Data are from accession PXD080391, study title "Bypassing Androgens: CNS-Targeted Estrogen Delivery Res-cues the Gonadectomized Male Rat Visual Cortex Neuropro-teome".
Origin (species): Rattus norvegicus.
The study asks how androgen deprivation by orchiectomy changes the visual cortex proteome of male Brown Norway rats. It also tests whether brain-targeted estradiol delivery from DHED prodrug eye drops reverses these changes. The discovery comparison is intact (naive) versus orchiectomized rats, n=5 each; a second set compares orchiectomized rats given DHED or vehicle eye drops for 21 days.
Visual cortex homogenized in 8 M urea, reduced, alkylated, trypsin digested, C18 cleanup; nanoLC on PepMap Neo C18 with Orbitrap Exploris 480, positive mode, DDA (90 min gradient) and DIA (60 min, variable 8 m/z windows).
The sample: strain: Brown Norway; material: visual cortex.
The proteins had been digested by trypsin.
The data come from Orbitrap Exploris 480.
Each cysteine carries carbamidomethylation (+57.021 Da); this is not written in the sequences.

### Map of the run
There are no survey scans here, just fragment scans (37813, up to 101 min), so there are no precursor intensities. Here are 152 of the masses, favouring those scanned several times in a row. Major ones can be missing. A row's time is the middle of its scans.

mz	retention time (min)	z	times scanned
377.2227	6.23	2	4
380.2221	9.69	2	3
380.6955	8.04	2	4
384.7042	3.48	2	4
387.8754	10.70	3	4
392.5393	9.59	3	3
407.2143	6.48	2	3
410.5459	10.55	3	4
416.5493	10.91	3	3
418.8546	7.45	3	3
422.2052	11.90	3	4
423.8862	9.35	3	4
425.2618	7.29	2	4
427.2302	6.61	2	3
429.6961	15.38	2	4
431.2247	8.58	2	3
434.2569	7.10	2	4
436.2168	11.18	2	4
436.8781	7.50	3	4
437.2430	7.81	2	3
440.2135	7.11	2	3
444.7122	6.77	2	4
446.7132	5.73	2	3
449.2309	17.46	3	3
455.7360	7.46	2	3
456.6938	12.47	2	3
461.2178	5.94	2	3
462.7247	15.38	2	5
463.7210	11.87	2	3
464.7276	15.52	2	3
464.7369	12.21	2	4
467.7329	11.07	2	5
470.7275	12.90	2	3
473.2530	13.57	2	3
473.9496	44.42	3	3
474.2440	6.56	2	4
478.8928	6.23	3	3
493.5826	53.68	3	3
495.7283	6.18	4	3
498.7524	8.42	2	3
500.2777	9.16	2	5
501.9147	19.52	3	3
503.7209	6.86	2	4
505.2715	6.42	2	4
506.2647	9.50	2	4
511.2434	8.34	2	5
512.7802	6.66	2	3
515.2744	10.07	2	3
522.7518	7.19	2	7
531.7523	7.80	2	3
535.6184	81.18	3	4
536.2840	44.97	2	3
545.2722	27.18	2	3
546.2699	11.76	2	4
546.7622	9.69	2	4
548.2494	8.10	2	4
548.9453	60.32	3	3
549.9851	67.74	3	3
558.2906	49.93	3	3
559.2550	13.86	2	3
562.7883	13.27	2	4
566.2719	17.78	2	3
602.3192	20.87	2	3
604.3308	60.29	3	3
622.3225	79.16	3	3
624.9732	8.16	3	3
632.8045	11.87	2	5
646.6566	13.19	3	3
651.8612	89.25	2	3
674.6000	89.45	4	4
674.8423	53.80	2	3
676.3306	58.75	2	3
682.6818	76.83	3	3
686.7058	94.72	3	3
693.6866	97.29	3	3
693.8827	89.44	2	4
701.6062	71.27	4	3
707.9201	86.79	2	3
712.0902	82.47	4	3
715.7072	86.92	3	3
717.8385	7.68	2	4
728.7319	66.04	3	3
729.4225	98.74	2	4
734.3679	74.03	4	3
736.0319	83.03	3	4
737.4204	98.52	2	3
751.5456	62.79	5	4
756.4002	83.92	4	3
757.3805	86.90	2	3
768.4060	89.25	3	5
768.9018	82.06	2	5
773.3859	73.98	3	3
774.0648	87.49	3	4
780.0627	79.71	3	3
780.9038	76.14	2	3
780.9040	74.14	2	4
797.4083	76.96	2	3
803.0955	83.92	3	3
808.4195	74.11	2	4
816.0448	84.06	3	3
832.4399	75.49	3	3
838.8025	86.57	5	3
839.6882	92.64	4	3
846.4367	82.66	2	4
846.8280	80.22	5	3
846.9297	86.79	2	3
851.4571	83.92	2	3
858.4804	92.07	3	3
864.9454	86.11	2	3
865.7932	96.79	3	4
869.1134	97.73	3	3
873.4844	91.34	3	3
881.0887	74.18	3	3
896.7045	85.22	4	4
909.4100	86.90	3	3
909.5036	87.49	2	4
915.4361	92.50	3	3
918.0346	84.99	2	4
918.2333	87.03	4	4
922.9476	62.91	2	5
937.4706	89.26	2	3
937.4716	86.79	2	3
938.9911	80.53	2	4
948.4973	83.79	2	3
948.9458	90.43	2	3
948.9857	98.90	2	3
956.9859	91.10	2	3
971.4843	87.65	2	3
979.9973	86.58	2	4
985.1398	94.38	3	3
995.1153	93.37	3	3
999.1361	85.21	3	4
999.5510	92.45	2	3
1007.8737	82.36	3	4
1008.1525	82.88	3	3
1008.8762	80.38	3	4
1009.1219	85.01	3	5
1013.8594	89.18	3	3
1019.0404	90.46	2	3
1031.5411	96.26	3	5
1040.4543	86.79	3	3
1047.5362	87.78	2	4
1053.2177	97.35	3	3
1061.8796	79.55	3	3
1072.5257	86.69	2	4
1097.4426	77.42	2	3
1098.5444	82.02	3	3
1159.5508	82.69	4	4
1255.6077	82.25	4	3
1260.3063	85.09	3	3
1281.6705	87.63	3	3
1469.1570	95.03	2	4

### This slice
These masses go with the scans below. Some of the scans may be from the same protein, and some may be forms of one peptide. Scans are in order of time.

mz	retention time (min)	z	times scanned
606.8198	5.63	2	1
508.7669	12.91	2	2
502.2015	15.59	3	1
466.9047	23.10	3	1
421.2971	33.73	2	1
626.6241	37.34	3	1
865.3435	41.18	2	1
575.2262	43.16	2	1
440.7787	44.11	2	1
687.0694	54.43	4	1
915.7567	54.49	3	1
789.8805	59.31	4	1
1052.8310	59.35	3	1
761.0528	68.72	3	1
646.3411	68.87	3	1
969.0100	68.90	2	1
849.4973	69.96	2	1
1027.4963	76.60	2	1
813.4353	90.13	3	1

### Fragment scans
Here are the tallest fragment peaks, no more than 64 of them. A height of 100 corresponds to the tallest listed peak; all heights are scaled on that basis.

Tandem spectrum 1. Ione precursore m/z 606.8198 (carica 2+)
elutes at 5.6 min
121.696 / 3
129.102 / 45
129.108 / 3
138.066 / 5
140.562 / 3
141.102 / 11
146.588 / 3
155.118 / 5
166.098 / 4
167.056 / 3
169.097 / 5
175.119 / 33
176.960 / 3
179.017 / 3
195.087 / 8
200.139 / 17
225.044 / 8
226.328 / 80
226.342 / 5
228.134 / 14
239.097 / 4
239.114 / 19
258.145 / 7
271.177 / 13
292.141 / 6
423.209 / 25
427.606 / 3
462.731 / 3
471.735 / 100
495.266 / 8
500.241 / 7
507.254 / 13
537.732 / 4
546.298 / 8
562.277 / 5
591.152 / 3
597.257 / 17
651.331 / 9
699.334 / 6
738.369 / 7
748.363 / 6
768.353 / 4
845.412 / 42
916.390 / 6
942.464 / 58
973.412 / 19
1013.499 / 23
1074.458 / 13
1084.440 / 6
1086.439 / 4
Fragment assignments:
141.10 internal-AP-28
169.10 internal-AP
175.12 y1
200.14 b2
271.18 b3
423.21 y7(2+)
462.73 y8-18(2+)
471.74 y8(2+)
507.25 y9(2+)
546.30 y4
748.36 y6
845.41 y7
942.46 y8
1013.50 y9
Suggested sequence: AKAPPSDKQDR
Chance of being right: 99%
Runners-up: none
From: Heat shock 70 kDa protein 4L (Hspa4l, F7F2F3)

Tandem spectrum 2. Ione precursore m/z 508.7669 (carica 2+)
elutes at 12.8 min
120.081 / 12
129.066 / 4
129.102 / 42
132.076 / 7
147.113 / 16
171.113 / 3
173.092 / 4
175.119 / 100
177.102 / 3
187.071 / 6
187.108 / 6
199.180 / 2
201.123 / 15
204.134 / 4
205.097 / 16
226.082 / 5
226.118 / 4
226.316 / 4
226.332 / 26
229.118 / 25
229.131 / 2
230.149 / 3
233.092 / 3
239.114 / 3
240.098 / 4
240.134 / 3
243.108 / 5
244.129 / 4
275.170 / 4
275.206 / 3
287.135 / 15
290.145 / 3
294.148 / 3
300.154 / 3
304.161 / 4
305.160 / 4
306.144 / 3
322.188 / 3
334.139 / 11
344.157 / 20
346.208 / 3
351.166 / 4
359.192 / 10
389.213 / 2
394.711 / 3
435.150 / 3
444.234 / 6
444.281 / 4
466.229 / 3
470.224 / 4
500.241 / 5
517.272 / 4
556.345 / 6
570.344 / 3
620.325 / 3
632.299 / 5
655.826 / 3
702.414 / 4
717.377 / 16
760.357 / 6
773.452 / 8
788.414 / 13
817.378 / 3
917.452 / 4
Fragment assignments:
129.10 y1-18
147.11 y1
201.12 a2
229.12 b2
230.15 y2-18
300.15 b3
359.19 y6(2+)
394.71 y7(2+)
470.22 internal-PEDK
620.33 y5
717.38 y6
788.41 y7
917.45 y8
Suggested sequence: VEAPEDKTK
Chance of being right: 99%
Runners-up: none
From: Heat shock 70 kDa protein 4L (Hspa4l, F7F2F3)
Likely interfering peptide: QQQDQVDR, 2+, precursor 508.74. Ions: y1 175.12, y2 290.15, y3 389.21, y4 517.27, y5 632.30, y6 760.36

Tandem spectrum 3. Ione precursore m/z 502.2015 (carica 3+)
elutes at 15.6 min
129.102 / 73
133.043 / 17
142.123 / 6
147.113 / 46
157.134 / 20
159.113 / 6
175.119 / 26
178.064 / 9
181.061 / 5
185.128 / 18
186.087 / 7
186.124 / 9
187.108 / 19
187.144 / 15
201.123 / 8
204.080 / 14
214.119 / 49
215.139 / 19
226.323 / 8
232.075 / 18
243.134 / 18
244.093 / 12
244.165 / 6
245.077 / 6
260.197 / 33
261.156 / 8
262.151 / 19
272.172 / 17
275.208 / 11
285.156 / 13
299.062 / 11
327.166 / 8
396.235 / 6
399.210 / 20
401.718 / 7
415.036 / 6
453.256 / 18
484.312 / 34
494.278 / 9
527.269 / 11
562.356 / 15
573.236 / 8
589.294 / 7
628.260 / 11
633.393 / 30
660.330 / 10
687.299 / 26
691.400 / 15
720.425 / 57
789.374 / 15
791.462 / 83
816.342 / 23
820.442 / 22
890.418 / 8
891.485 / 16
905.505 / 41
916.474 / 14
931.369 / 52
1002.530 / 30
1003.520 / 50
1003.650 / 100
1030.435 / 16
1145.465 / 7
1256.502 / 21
Fragment assignments:
133.04 immonium C(cam)
175.12 y1
204.08 a2
232.08 b2
262.15 y2
399.21 y3
527.27 y4
573.24 y9(2+)
628.26 y10-18(2+)
687.30 y5
816.34 y6
931.37 y7
1030.44 y8
1145.47 y9
1256.50 y10-17
Suggested sequence: ACQDVDECQHSR
Chance of being right: 99%
Runners-up: none
From: Nidogen 1 (Nid1, F1LM84)
Likely interfering peptide: VNASASSLKK, 2+, precursor 502.79. Ions: y1 147.11, b2 214.12, y2 275.21, b3 285.16, y5 562.36, y6 633.39, y7 720.43, y8 791.46, y9 905.51

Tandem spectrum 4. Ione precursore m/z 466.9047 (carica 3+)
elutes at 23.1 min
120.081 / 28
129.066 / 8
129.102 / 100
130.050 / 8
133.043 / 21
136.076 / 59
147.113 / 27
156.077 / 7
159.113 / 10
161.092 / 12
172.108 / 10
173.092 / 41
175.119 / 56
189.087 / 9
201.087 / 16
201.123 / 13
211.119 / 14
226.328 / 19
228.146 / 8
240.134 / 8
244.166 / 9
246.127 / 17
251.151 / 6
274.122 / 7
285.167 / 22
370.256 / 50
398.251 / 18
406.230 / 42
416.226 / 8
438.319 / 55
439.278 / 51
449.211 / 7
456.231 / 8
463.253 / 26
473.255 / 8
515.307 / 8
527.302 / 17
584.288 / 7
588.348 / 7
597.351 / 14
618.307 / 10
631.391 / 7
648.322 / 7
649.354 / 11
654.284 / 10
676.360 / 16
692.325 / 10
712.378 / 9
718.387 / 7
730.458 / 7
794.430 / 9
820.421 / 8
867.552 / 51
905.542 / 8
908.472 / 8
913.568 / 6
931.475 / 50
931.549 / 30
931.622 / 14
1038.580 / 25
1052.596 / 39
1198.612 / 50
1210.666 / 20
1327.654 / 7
Fragment assignments:
133.04 immonium C(cam)
173.09 a2
175.12 y1
201.09 b2
406.23 y7(2+)
463.25 y8(2+)
515.31 y4
794.43 y7-17
908.47 y8-17
1038.58 y9
1198.61 y10
1327.65 y11
Suggested sequence: AECLNPAQPSRR
Chance of being right: 90%
Runners-up: none
From: Nidogen 1 (Nid1, F1LM84)
Likely interfering peptide: RQNGQTDFFRK, 3+, precursor 466.24. Ions: y1 147.11, b2 285.17, b4 456.23, b5 584.29, y4 597.35, y5 712.38

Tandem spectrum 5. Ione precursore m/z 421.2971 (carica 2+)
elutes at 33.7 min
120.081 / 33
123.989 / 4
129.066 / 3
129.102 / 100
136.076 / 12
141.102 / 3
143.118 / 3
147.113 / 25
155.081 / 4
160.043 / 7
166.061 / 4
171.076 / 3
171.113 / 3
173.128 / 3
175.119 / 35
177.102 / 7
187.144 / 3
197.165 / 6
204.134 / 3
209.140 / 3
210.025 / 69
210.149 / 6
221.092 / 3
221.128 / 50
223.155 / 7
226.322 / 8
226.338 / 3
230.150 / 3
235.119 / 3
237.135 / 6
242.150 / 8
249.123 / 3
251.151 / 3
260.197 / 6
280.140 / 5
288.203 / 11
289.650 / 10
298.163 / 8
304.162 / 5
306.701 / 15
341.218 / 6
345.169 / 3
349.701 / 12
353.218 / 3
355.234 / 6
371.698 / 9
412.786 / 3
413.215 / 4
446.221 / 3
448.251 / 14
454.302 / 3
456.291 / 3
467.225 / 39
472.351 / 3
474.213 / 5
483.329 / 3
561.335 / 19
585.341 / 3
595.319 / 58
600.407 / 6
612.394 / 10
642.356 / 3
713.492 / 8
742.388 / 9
Fragment assignments:
129.10 y1-18
147.11 y1
260.20 y2
353.22 b3-17
412.79 precursor-17(2+)
472.35 y4
483.33 b4
600.41 y5
713.49 y6
Suggested sequence: KIQLVLK
Chance of being right: 90%
Runners-up: none
From: Heat shock 70 kDa protein 4L (Hspa4l, F7F2F3)

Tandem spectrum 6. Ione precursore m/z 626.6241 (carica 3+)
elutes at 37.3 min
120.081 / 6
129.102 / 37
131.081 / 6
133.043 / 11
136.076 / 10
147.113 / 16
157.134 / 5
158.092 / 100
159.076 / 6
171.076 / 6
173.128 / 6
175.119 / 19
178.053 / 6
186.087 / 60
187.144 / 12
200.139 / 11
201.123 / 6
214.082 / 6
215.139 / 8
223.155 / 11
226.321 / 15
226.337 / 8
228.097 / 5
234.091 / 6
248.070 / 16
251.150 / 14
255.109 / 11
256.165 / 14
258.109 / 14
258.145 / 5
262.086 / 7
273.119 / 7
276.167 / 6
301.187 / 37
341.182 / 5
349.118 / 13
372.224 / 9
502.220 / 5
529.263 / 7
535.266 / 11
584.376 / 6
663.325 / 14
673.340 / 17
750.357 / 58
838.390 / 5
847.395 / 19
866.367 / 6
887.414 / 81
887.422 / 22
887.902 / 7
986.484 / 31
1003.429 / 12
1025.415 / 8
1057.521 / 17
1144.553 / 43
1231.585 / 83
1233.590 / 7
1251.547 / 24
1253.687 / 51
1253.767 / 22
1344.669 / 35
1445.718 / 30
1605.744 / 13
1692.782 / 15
Fragment assignments:
131.08 internal-AS-28
133.04 immonium C(cam)
158.09 a2
159.08 internal-AS
173.13 internal-LS-28
175.12 y1
186.09 b2
187.14 internal-TL-28
201.12 internal-LS
215.14 internal-TL
234.09 internal-CT-28
248.07 internal-SC
255.11 b3-18
258.15 internal-SAV
262.09 internal-CT
273.12 b3
276.17 y2
349.12 internal-SCT
529.26 y9(2+)
535.27 y4
663.33 y5
750.36 y6
887.41 y7
986.48 y8
1057.52 y9
1144.55 y10
1231.59 y11
1344.67 y12
1445.72 y13
1605.74 y14
1692.78 y15
Suggested sequence: NASCTLSSAVHSQCVTR
Chance of being right: 99%
Runners-up: none
From: Methylosome protein WDR77 (Wdr77, Q4QR85)

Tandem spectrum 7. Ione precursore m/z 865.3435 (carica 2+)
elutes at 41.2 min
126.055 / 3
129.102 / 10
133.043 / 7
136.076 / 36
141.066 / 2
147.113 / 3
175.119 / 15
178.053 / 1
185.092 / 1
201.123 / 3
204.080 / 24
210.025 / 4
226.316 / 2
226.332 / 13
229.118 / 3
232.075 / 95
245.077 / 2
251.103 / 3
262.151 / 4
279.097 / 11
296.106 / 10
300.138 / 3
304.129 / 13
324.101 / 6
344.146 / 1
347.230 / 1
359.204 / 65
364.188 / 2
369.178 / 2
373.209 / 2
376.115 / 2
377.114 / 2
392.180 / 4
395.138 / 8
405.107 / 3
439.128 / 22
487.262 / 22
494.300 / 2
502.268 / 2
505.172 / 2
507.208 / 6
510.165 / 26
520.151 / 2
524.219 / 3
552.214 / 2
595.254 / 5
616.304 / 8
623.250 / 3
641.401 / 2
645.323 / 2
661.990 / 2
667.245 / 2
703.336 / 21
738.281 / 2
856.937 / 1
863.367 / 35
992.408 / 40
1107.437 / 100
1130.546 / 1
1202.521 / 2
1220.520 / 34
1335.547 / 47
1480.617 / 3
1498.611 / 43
Fragment assignments:
133.04 immonium C(cam)
136.08 immonium Y
175.12 y1
185.09 internal-PS
201.12 internal-DI-28
204.08 a2
229.12 internal-DI
232.08 b2
245.08 internal-DE
251.10 internal-YD-28
262.15 y2
279.10 internal-YD
296.11 internal-CY-28
324.10 internal-CY
344.15 internal-DID
359.20 y3
377.11 internal-ECS
392.18 internal-YDI
395.14 b3
405.11 internal-DEC
439.13 internal-CYD
487.26 y4
505.17 internal-CSEQ
507.21 internal-YDID
510.17 b4
552.21 internal-CYDI
595.25 a5
616.30 y5
623.25 b5
703.34 y6
738.28 b6
863.37 y7
992.41 y8
1107.44 y9
1202.52 y10-18
1220.52 y10
1335.55 y11
1498.61 y12
Suggested sequence: ACYDIDECSEQPSR
Chance of being right: 99%
Runners-up: none
From: Nidogen 1 (Nid1, F1LM84)

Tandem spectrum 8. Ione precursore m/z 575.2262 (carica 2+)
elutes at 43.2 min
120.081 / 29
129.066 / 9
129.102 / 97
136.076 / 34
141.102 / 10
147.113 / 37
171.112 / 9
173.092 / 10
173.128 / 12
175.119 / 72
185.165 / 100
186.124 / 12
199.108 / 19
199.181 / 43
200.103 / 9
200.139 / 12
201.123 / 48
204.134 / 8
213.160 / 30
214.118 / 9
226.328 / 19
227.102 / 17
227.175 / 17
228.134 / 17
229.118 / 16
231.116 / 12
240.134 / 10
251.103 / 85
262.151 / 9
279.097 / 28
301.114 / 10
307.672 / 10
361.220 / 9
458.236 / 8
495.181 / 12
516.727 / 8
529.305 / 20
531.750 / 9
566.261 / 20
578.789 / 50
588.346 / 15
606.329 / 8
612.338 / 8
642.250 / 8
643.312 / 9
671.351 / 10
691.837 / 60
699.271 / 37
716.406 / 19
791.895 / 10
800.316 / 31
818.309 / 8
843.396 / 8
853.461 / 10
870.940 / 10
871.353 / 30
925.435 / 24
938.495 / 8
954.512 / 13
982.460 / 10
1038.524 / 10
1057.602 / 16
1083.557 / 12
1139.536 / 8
Fragment assignments:
120.08 immonium F
136.08 immonium Y
175.12 y1
251.10 a2
279.10 b2
495.18 y3
642.25 y4
699.27 y5
800.32 y6
871.35 y7
Suggested sequence: DYATGFCCR
Chance of being right: 99%
Runners-up: none
From: Nidogen 1 (Nid1, F1LM84)
Likely interfering peptide: LVEVNGENVEKETHQQVVSR, 4+, precursor 574.30. Ions: b2 213.16, y2 262.15, y3 361.22, y5 588.35, b6 612.34, y6 716.41, y7 853.46, y8 954.51, y9 1083.56

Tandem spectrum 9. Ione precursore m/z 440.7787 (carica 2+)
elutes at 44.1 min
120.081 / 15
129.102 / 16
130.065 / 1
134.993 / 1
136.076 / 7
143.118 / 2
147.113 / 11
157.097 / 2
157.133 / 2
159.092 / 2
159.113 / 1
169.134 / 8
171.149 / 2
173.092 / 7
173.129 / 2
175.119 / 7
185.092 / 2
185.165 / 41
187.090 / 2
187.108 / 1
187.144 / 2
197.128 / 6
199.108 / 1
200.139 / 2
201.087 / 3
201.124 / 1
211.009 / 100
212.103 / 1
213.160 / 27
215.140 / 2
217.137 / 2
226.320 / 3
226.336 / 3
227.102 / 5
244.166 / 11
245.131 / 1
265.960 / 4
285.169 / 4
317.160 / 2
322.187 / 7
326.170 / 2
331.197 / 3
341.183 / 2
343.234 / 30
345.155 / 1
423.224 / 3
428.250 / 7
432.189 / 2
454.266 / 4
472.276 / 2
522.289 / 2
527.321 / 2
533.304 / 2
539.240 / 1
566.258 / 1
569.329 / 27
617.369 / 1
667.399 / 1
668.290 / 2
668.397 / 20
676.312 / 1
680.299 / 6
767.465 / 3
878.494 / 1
Fragment assignments:
129.10 y1-18
147.11 y1
185.17 a2
213.16 b2
285.17 y5(2+)
326.17 internal-VPE
343.23 y3
423.22 internal-VPEP
454.27 y4-18
472.28 y4
569.33 y5
617.37 b6-18
668.40 y6
767.47 y7
Suggested sequence: LVVPEPVK
Chance of being right: 99%
Runners-up: none
From: N-terminal EF-hand calcium-binding protein 2 (Necab2, F1LQY6)

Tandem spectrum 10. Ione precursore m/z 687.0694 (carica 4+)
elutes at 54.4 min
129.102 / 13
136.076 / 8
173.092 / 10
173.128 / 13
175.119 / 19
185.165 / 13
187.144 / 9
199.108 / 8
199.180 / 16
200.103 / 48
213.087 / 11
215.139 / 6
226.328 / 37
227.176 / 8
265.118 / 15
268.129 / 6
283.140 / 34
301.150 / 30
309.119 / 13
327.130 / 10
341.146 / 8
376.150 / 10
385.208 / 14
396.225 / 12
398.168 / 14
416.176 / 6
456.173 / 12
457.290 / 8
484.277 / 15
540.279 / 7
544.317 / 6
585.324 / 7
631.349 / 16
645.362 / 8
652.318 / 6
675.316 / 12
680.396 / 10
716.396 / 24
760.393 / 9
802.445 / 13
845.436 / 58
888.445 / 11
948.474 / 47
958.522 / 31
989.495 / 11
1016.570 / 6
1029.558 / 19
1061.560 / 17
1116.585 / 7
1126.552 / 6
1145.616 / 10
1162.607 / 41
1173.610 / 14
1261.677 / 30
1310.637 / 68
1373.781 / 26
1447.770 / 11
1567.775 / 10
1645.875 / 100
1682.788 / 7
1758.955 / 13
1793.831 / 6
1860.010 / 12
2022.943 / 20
Fragment assignments:
136.08 immonium Y
175.12 y1
265.12 a2
376.15 b3-18
652.32 y4
888.45 y6
989.50 y7
1126.55 y8
1310.64 y10
1567.78 y13
1682.79 y14
1793.83 y15-17
2022.94 y17
Suggested sequence: EYTVTEPDQDSAVPSHTHVYQWR
Chance of being right: 90%
Runners-up: none
From: Nidogen 1 (Nid1, F1LM84)
Likely interfering peptide: EAGSAIEAEELVR, 2+, precursor 687.35. Ions: b5 416.18, y6 716.40, y7 845.44, y8 958.52, y9 1029.56, y10 1116.59, y11 1173.61

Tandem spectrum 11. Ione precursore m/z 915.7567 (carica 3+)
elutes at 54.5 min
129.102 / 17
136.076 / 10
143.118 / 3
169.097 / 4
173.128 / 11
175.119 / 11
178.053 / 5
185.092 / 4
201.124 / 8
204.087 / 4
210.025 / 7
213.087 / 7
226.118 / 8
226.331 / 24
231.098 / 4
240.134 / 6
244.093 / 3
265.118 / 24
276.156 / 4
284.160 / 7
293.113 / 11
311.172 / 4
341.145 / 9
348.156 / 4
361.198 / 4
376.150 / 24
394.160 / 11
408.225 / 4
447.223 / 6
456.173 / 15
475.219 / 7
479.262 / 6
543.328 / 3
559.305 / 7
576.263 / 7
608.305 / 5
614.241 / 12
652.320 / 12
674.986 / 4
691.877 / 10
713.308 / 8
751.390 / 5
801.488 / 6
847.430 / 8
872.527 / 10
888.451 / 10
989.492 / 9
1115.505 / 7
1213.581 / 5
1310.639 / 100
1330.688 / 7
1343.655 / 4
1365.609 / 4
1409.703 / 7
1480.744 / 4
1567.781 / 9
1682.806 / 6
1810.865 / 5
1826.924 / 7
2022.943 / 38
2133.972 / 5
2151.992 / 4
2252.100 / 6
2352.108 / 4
The same neutral mass as scan 10, in a different charge state and at about the same time. The peaks in common include scan 10's y1, y4, y6, y7, y10, y13, y14 and y17.
Fragment assignments:
136.08 immonium Y
173.13 internal-TV-28
175.12 y1
185.09 internal-PS
201.12 internal-TV
213.09 internal-PD
231.10 internal-TE
244.09 internal-DQ
265.12 a2
284.16 internal-VPS
293.11 b2
341.15 internal-PDQ
361.20 y2
376.15 b3-18
394.16 b3
456.17 internal-PDQD
475.22 b4-18
576.26 b5-18
614.24 internal-PDQDSA
652.32 y4
751.39 y5
888.45 y6
989.49 y7
1213.58 y9
1310.64 y10
1409.70 y11
1480.74 y12
1567.78 y13
1682.81 y14
1810.87 y15
2022.94 y17
2133.97 y18-18
2151.99 y18
2352.11 y20
Suggested sequence: EYTVTEPDQDSAVPSHTHVYQWR
Chance of being right: 99%
Runners-up: none
From: Nidogen 1 (Nid1, F1LM84)

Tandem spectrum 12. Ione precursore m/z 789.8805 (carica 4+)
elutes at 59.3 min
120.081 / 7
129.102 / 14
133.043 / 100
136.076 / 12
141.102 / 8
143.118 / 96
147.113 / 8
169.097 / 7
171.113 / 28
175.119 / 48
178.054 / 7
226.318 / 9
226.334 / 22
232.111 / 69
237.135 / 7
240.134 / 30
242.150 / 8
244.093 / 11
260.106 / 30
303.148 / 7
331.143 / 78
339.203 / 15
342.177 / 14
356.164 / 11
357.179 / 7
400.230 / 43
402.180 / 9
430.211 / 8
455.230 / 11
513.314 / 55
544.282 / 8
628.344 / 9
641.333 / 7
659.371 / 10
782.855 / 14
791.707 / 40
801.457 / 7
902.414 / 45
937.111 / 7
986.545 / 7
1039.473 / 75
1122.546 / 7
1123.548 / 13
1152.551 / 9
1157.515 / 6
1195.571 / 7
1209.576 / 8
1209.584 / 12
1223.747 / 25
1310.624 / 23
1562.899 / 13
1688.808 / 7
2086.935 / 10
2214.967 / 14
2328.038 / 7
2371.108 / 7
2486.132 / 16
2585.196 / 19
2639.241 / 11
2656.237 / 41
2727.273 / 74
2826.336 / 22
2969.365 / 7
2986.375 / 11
Fragment assignments:
133.04 immonium C(cam)
136.08 immonium Y
143.12 a2
171.11 b2
175.12 y1
232.11 internal-CV-28
242.15 internal-VAA
244.09 internal-DQ
260.11 internal-CV
303.15 a3
331.14 b3
339.20 internal-IPQ
357.18 internal-AAVD
400.23 y3
402.18 internal-CVAA
430.21 b4
513.31 y4
628.34 y5
902.41 y7
1039.47 y8
1152.55 y9
1209.58 y10
1310.62 y11
2086.94 y17
2371.11 y19
2486.13 y20
2585.20 y21
2656.24 y22
2727.27 y23
2826.34 y24
2969.37 y25-17
2986.38 y25
Suggested sequence: GICVAAVDQRPINYCETGLHNCDIPQR
Chance of being right: 90%
Runners-up: none
From: Nidogen 1 (Nid1, F1LM84)

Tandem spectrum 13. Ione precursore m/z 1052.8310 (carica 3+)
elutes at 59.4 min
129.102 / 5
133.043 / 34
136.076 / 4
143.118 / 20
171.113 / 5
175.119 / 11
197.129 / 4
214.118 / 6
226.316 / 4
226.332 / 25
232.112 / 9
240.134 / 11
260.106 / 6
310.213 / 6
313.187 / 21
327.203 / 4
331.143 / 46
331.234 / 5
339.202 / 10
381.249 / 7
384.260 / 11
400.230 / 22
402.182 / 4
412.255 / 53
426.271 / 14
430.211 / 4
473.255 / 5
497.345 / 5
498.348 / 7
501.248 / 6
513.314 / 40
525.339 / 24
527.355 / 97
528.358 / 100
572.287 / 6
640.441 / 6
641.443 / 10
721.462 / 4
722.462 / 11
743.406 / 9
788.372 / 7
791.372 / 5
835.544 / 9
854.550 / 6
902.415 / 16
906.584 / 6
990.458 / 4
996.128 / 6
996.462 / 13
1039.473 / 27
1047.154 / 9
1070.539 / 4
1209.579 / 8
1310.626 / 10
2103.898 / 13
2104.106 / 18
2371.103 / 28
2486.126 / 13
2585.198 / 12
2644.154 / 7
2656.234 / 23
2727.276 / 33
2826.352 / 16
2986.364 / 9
The same neutral mass as scan 12, in a different charge state and at about the same time. Shared peaks include that scan's y11, y19, y20, y21, y22, y23, y24 and y25.
Fragment assignments:
133.04 immonium C(cam)
136.08 immonium Y
143.12 a2
171.11 b2
175.12 y1
331.14 b3
339.20 internal-IPQ
400.23 y3
402.18 internal-CVAA
430.21 b4
473.26 a5
501.25 b5
513.31 y4
572.29 b6
788.37 y6
902.42 y7
996.13 y25(3+)
996.46 y25(3+) iso1
1039.47 y8
1047.15 precursor-17(3+)
1070.54 b10
1209.58 y10
1310.63 y11
2371.10 y19
2486.13 y20
2585.20 y21
2644.15 b23
2656.23 y22
2727.28 y23
2826.35 y24
2986.36 y25
Suggested sequence: GICVAAVDQRPINYCETGLHNCDIPQR
Chance of being right: 99%
Runners-up: none
From: Nidogen 1 (Nid1, F1LM84)

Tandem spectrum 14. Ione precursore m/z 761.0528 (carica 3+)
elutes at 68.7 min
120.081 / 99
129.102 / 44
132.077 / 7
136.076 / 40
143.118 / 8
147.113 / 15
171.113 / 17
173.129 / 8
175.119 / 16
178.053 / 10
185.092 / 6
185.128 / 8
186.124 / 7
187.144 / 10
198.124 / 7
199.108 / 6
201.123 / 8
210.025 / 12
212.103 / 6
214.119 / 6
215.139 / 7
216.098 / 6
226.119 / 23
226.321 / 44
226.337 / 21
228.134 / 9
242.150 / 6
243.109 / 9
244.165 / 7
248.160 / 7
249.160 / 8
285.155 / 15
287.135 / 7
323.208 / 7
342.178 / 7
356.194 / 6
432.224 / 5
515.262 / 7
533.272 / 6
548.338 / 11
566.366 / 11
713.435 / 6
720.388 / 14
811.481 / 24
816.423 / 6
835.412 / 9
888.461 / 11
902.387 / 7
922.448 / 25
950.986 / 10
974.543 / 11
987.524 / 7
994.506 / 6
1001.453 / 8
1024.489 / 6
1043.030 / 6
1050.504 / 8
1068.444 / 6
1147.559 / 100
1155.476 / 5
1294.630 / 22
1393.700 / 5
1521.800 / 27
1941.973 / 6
Fragment assignments:
120.08 immonium F
129.10 y1-18
143.12 a2
147.11 y1
171.11 b2
186.12 internal-NV-28
187.14 internal-TI-28
198.12 internal-PQ-28
214.12 internal-NV
215.14 internal-TI
216.10 internal-QS
226.12 internal-PQ
242.15 internal-IQ
243.11 internal-QN
285.16 b3
342.18 internal-QNV
356.19 internal-IQN
432.22 b4
515.26 b5-18
533.27 b5
548.34 y5
720.39 y7
835.41 y8
888.46 b8
922.45 y9
987.52 b9
1050.50 y10
1147.56 y11
1294.63 y12
1393.70 y13
Suggested sequence: IGNFTIQNVFPQSDGDSSKVK
Chance of being right: 99%
Runners-up: none
From: Heat shock 70 kDa protein 4L (Hspa4l, F7F2F3)

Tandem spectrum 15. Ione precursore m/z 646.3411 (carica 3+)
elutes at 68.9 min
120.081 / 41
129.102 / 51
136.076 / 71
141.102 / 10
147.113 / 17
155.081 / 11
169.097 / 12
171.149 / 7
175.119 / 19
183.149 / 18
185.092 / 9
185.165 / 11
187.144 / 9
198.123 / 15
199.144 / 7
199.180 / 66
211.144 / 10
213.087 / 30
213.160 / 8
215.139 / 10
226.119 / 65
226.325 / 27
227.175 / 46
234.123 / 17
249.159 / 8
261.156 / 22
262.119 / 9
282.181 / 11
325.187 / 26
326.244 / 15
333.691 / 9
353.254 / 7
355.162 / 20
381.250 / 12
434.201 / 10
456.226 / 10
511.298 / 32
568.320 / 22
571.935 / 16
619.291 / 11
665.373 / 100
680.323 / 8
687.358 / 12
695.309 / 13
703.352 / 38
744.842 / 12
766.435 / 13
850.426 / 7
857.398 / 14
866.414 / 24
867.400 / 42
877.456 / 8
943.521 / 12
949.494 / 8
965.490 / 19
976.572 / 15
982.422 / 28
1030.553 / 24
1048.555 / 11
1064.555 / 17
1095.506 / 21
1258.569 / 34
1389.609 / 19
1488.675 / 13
Fragment assignments:
141.10 a2
169.10 b2
175.12 y1
282.18 b3
353.25 a4
381.25 b4
511.30 y5
568.32 y6
665.37 y7
877.46 y9
Suggested sequence: APLVPDIPAADPDPGPAAPR
Chance of being right: 90%
Runners-up: none
From: N-terminal EF-hand calcium-binding protein 2 (Necab2, F1LQY6)

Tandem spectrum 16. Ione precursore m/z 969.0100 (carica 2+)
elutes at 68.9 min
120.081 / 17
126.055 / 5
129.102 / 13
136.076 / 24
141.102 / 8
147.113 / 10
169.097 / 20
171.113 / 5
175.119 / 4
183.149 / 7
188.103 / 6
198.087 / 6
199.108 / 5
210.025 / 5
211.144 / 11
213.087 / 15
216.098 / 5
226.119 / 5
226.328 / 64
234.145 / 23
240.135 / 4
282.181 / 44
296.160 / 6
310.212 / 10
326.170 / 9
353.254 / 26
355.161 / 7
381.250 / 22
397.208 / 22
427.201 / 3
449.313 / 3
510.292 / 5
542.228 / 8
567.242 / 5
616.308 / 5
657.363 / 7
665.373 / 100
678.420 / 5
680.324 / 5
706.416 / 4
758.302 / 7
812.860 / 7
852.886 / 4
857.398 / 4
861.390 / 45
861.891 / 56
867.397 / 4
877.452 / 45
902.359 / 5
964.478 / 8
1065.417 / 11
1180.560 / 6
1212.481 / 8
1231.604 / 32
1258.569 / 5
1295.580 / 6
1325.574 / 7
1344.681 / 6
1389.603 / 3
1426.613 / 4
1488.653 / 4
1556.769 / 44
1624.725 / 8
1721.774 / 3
Same neutral mass as scan 15, at another charge and at about the same time. Recurring here: scan 15's b2, b3, b4, y1, y7 and y9.
Fragment assignments:
141.10 a2
169.10 b2
175.12 y1
226.12 internal-GPA
240.14 internal-PAA
282.18 b3
310.21 internal-PLV
326.17 internal-PDI
353.25 a4
355.16 internal-PAAD
381.25 b4
567.24 internal-PAADPD
616.31 y13(2+)
665.37 y7
678.42 a7
706.42 b7
877.45 y9
1231.60 y13
1344.68 y14
1556.77 y16
Suggested sequence: APLVPDIPAADPDPGPAAPR
Chance of being right: 90%
Runners-up: none
From: N-terminal EF-hand calcium-binding protein 2 (Necab2, F1LQY6)
Likely interfering peptide: NTPPTMDTDGSYFLYSK, 2+, precursor 968.93. Ions: y1 147.11, b2 216.10, y2 234.15, y3 397.21, y4 510.29, y5 657.36, y8 964.48, y10 1180.56, y11 1295.58, y12 1426.61, y14 1624.73, y15 1721.77

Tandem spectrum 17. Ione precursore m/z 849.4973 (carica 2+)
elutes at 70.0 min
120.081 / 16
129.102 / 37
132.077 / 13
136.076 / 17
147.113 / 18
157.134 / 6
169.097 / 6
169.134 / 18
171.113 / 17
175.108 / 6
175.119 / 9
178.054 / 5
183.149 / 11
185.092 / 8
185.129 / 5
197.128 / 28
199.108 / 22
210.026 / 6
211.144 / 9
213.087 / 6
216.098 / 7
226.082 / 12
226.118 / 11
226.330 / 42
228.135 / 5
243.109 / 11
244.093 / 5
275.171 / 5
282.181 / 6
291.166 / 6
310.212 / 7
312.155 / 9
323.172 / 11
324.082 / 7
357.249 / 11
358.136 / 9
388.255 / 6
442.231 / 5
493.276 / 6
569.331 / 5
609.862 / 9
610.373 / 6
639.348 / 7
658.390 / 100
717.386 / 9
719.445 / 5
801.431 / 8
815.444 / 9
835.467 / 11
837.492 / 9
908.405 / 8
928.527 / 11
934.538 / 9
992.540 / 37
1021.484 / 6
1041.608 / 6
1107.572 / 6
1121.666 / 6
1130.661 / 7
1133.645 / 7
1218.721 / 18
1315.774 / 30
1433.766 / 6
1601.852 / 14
Fragment assignments:
129.10 y1-18
147.11 y1
157.13 a2
185.13 b2
226.12 internal-PGA
275.17 y2
282.18 b3
323.17 internal-PPGA
388.26 y3
493.28 internal-PGPQI
609.86 y12(2+)
658.39 y13(2+)
1121.67 y11
1218.72 y12
1315.77 y13
Suggested sequence: ALPTPPGAPGPQIILQK
Chance of being right: 99%
Runners-up: none
From: WAS/WASL-interacting protein family member 3 (Wipf3, Q9Z0G8)
Likely interfering peptide: NQDPVIPVPLKGQDPVVPAPTKDPGPTAPDPLK, 4+, precursor 850.22. Ions: b2 243.11, y3 357.25, b3 358.14, y5 569.33, y10 992.54, y11 1107.57, y14 1433.77, y16 1601.85

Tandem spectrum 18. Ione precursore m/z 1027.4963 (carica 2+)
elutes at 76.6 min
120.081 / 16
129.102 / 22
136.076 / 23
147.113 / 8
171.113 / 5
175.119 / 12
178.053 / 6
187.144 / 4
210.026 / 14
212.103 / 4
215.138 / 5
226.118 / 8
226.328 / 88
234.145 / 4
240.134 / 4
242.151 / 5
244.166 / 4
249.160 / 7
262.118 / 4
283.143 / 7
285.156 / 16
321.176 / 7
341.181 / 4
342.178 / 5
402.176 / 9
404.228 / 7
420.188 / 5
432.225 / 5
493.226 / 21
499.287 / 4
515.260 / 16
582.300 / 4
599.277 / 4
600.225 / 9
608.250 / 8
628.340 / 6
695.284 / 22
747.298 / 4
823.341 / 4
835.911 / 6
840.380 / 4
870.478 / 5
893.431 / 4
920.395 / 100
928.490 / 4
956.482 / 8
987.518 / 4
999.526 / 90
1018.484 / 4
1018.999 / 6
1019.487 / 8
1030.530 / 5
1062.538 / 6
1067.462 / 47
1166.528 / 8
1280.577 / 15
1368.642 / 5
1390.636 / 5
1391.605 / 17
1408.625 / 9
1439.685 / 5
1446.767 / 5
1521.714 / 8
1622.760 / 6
Relative to scan 14, this peptide measures about 227.16 Da lighter. Shared peaks include scan 14's b2, b3, b4, b9 and y1. Moved by the same mass: scan 14's y5 to 321.18 (y3 here), y7 to 493.23 (y5 here), y8 to 608.25 (y6 here), y9 to 695.28 (y7 here), y10 to 823.34 (y8 here).
Fragment assignments:
120.08 immonium F
129.10 y1-18
147.11 y1
171.11 b2
187.14 internal-TI-28
215.14 internal-TI
226.12 internal-PQ
234.15 y2
242.15 internal-IQ
262.12 internal-NF
285.16 b3
321.18 y3
342.18 internal-QNV
404.23 a4
420.19 internal-GNFT
432.23 b4
493.23 y5
515.26 b5-18
600.23 internal-PQSDGD
608.25 y6
628.34 b6-18
695.28 y7
823.34 y8
920.40 y9
987.52 b9
1018.48 precursor-18(2+)
1067.46 y10
1166.53 y11
1280.58 y12
1390.64 y13-18
1391.61 y13-17
1408.63 y13
1521.71 y14
1622.76 y15
Suggested sequence: IGNFTIQNVFPQSDGDSSK
Chance of being right: 99%
Runners-up: none
From: Heat shock 70 kDa protein 4L (Hspa4l, F7F2F3)

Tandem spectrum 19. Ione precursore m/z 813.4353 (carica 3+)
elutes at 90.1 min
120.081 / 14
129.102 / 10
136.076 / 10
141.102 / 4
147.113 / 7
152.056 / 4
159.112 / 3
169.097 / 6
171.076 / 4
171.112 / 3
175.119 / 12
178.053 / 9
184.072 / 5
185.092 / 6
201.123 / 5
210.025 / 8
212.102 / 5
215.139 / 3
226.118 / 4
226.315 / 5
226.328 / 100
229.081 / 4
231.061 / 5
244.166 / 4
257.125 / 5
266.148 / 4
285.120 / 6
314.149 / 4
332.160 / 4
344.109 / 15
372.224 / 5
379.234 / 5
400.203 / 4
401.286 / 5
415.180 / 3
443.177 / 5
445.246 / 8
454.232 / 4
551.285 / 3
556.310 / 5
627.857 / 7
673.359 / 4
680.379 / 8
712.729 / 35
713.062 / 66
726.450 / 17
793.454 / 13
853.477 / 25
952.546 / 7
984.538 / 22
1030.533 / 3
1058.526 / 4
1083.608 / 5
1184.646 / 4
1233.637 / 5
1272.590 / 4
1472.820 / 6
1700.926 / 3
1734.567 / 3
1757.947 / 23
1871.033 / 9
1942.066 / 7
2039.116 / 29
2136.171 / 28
Fragment assignments:
120.08 immonium F
175.12 y1
184.07 b3-18
226.12 internal-PAG
257.13 internal-AGQ
266.15 internal-PPA
285.12 b4-18
379.23 internal-PPAL
454.23 internal-PALGD
551.29 internal-PPALGD
627.86 y12(2+)
793.45 y15(2+)
1472.82 y14
1700.93 y16
1757.95 y17
1871.03 y18
1942.07 y19
2039.12 y20
2136.17 y21
Suggested sequence: GGSTPPALGDLFAGGFPVLRPAGQR
Chance of being right: 90%
Runners-up: none
From: WAS/WASL-interacting protein family member 3 (Wipf3, Q9Z0G8)

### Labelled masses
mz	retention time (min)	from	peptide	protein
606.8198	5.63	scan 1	AKAPPSDKQDR	Hspa4l
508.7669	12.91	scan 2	VEAPEDKTK	Hspa4l
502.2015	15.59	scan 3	ACQDVDECQHSR	Nid1
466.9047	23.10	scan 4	AECLNPAQPSRR	Nid1
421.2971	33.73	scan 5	KIQLVLK	Hspa4l
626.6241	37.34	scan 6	NASCTLSSAVHSQCVTR	Wdr77
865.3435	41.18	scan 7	ACYDIDECSEQPSR	Nid1
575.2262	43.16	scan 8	DYATGFCCR	Nid1
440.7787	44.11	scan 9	LVVPEPVK	Necab2
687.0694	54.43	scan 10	EYTVTEPDQDSAVPSHTHVYQWR	Nid1
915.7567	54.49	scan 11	EYTVTEPDQDSAVPSHTHVYQWR	Nid1
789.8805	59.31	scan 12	GICVAAVDQRPINYCETGLHNCDIPQR	Nid1
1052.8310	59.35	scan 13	GICVAAVDQRPINYCETGLHNCDIPQR	Nid1
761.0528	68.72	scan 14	IGNFTIQNVFPQSDGDSSKVK	Hspa4l
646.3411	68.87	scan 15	APLVPDIPAADPDPGPAAPR	Necab2
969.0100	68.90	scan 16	APLVPDIPAADPDPGPAAPR	Necab2
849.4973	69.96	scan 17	ALPTPPGAPGPQIILQK	Wipf3
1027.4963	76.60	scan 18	IGNFTIQNVFPQSDGDSSK	Hspa4l
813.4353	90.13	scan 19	GGSTPPALGDLFAGGFPVLRPAGQR	Wipf3

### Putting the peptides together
- Scans 1, 2, 5, 14 and 18: 5 peptides of Heat shock 70 kDa protein 4L (Hspa4l, F7F2F3). These scans cover residues 638-658, 736-746, 887-893 and 972-980 of its 1017 residues.
- Scans 3, 4, 7, 8, 10, 11, 12 and 13: 6 peptides of Nidogen 1 (Nid1, F1LM84). These scans cover residues 404-412, 587-609, 706-719, 747-773, 798-809 and 1132-1143 of its 1246 residues.
- Scans 9, 15 and 16: 2 peptides of N-terminal EF-hand calcium-binding protein 2 (Necab2, F1LQY6). These scans cover residues 43-62 and 230-237 of its 389 residues.
- Scans 17 and 19: 2 peptides of WAS/WASL-interacting protein family member 3 (Wipf3, Q9Z0G8). These scans cover residues 92-116 and 356-372 of its 485 residues.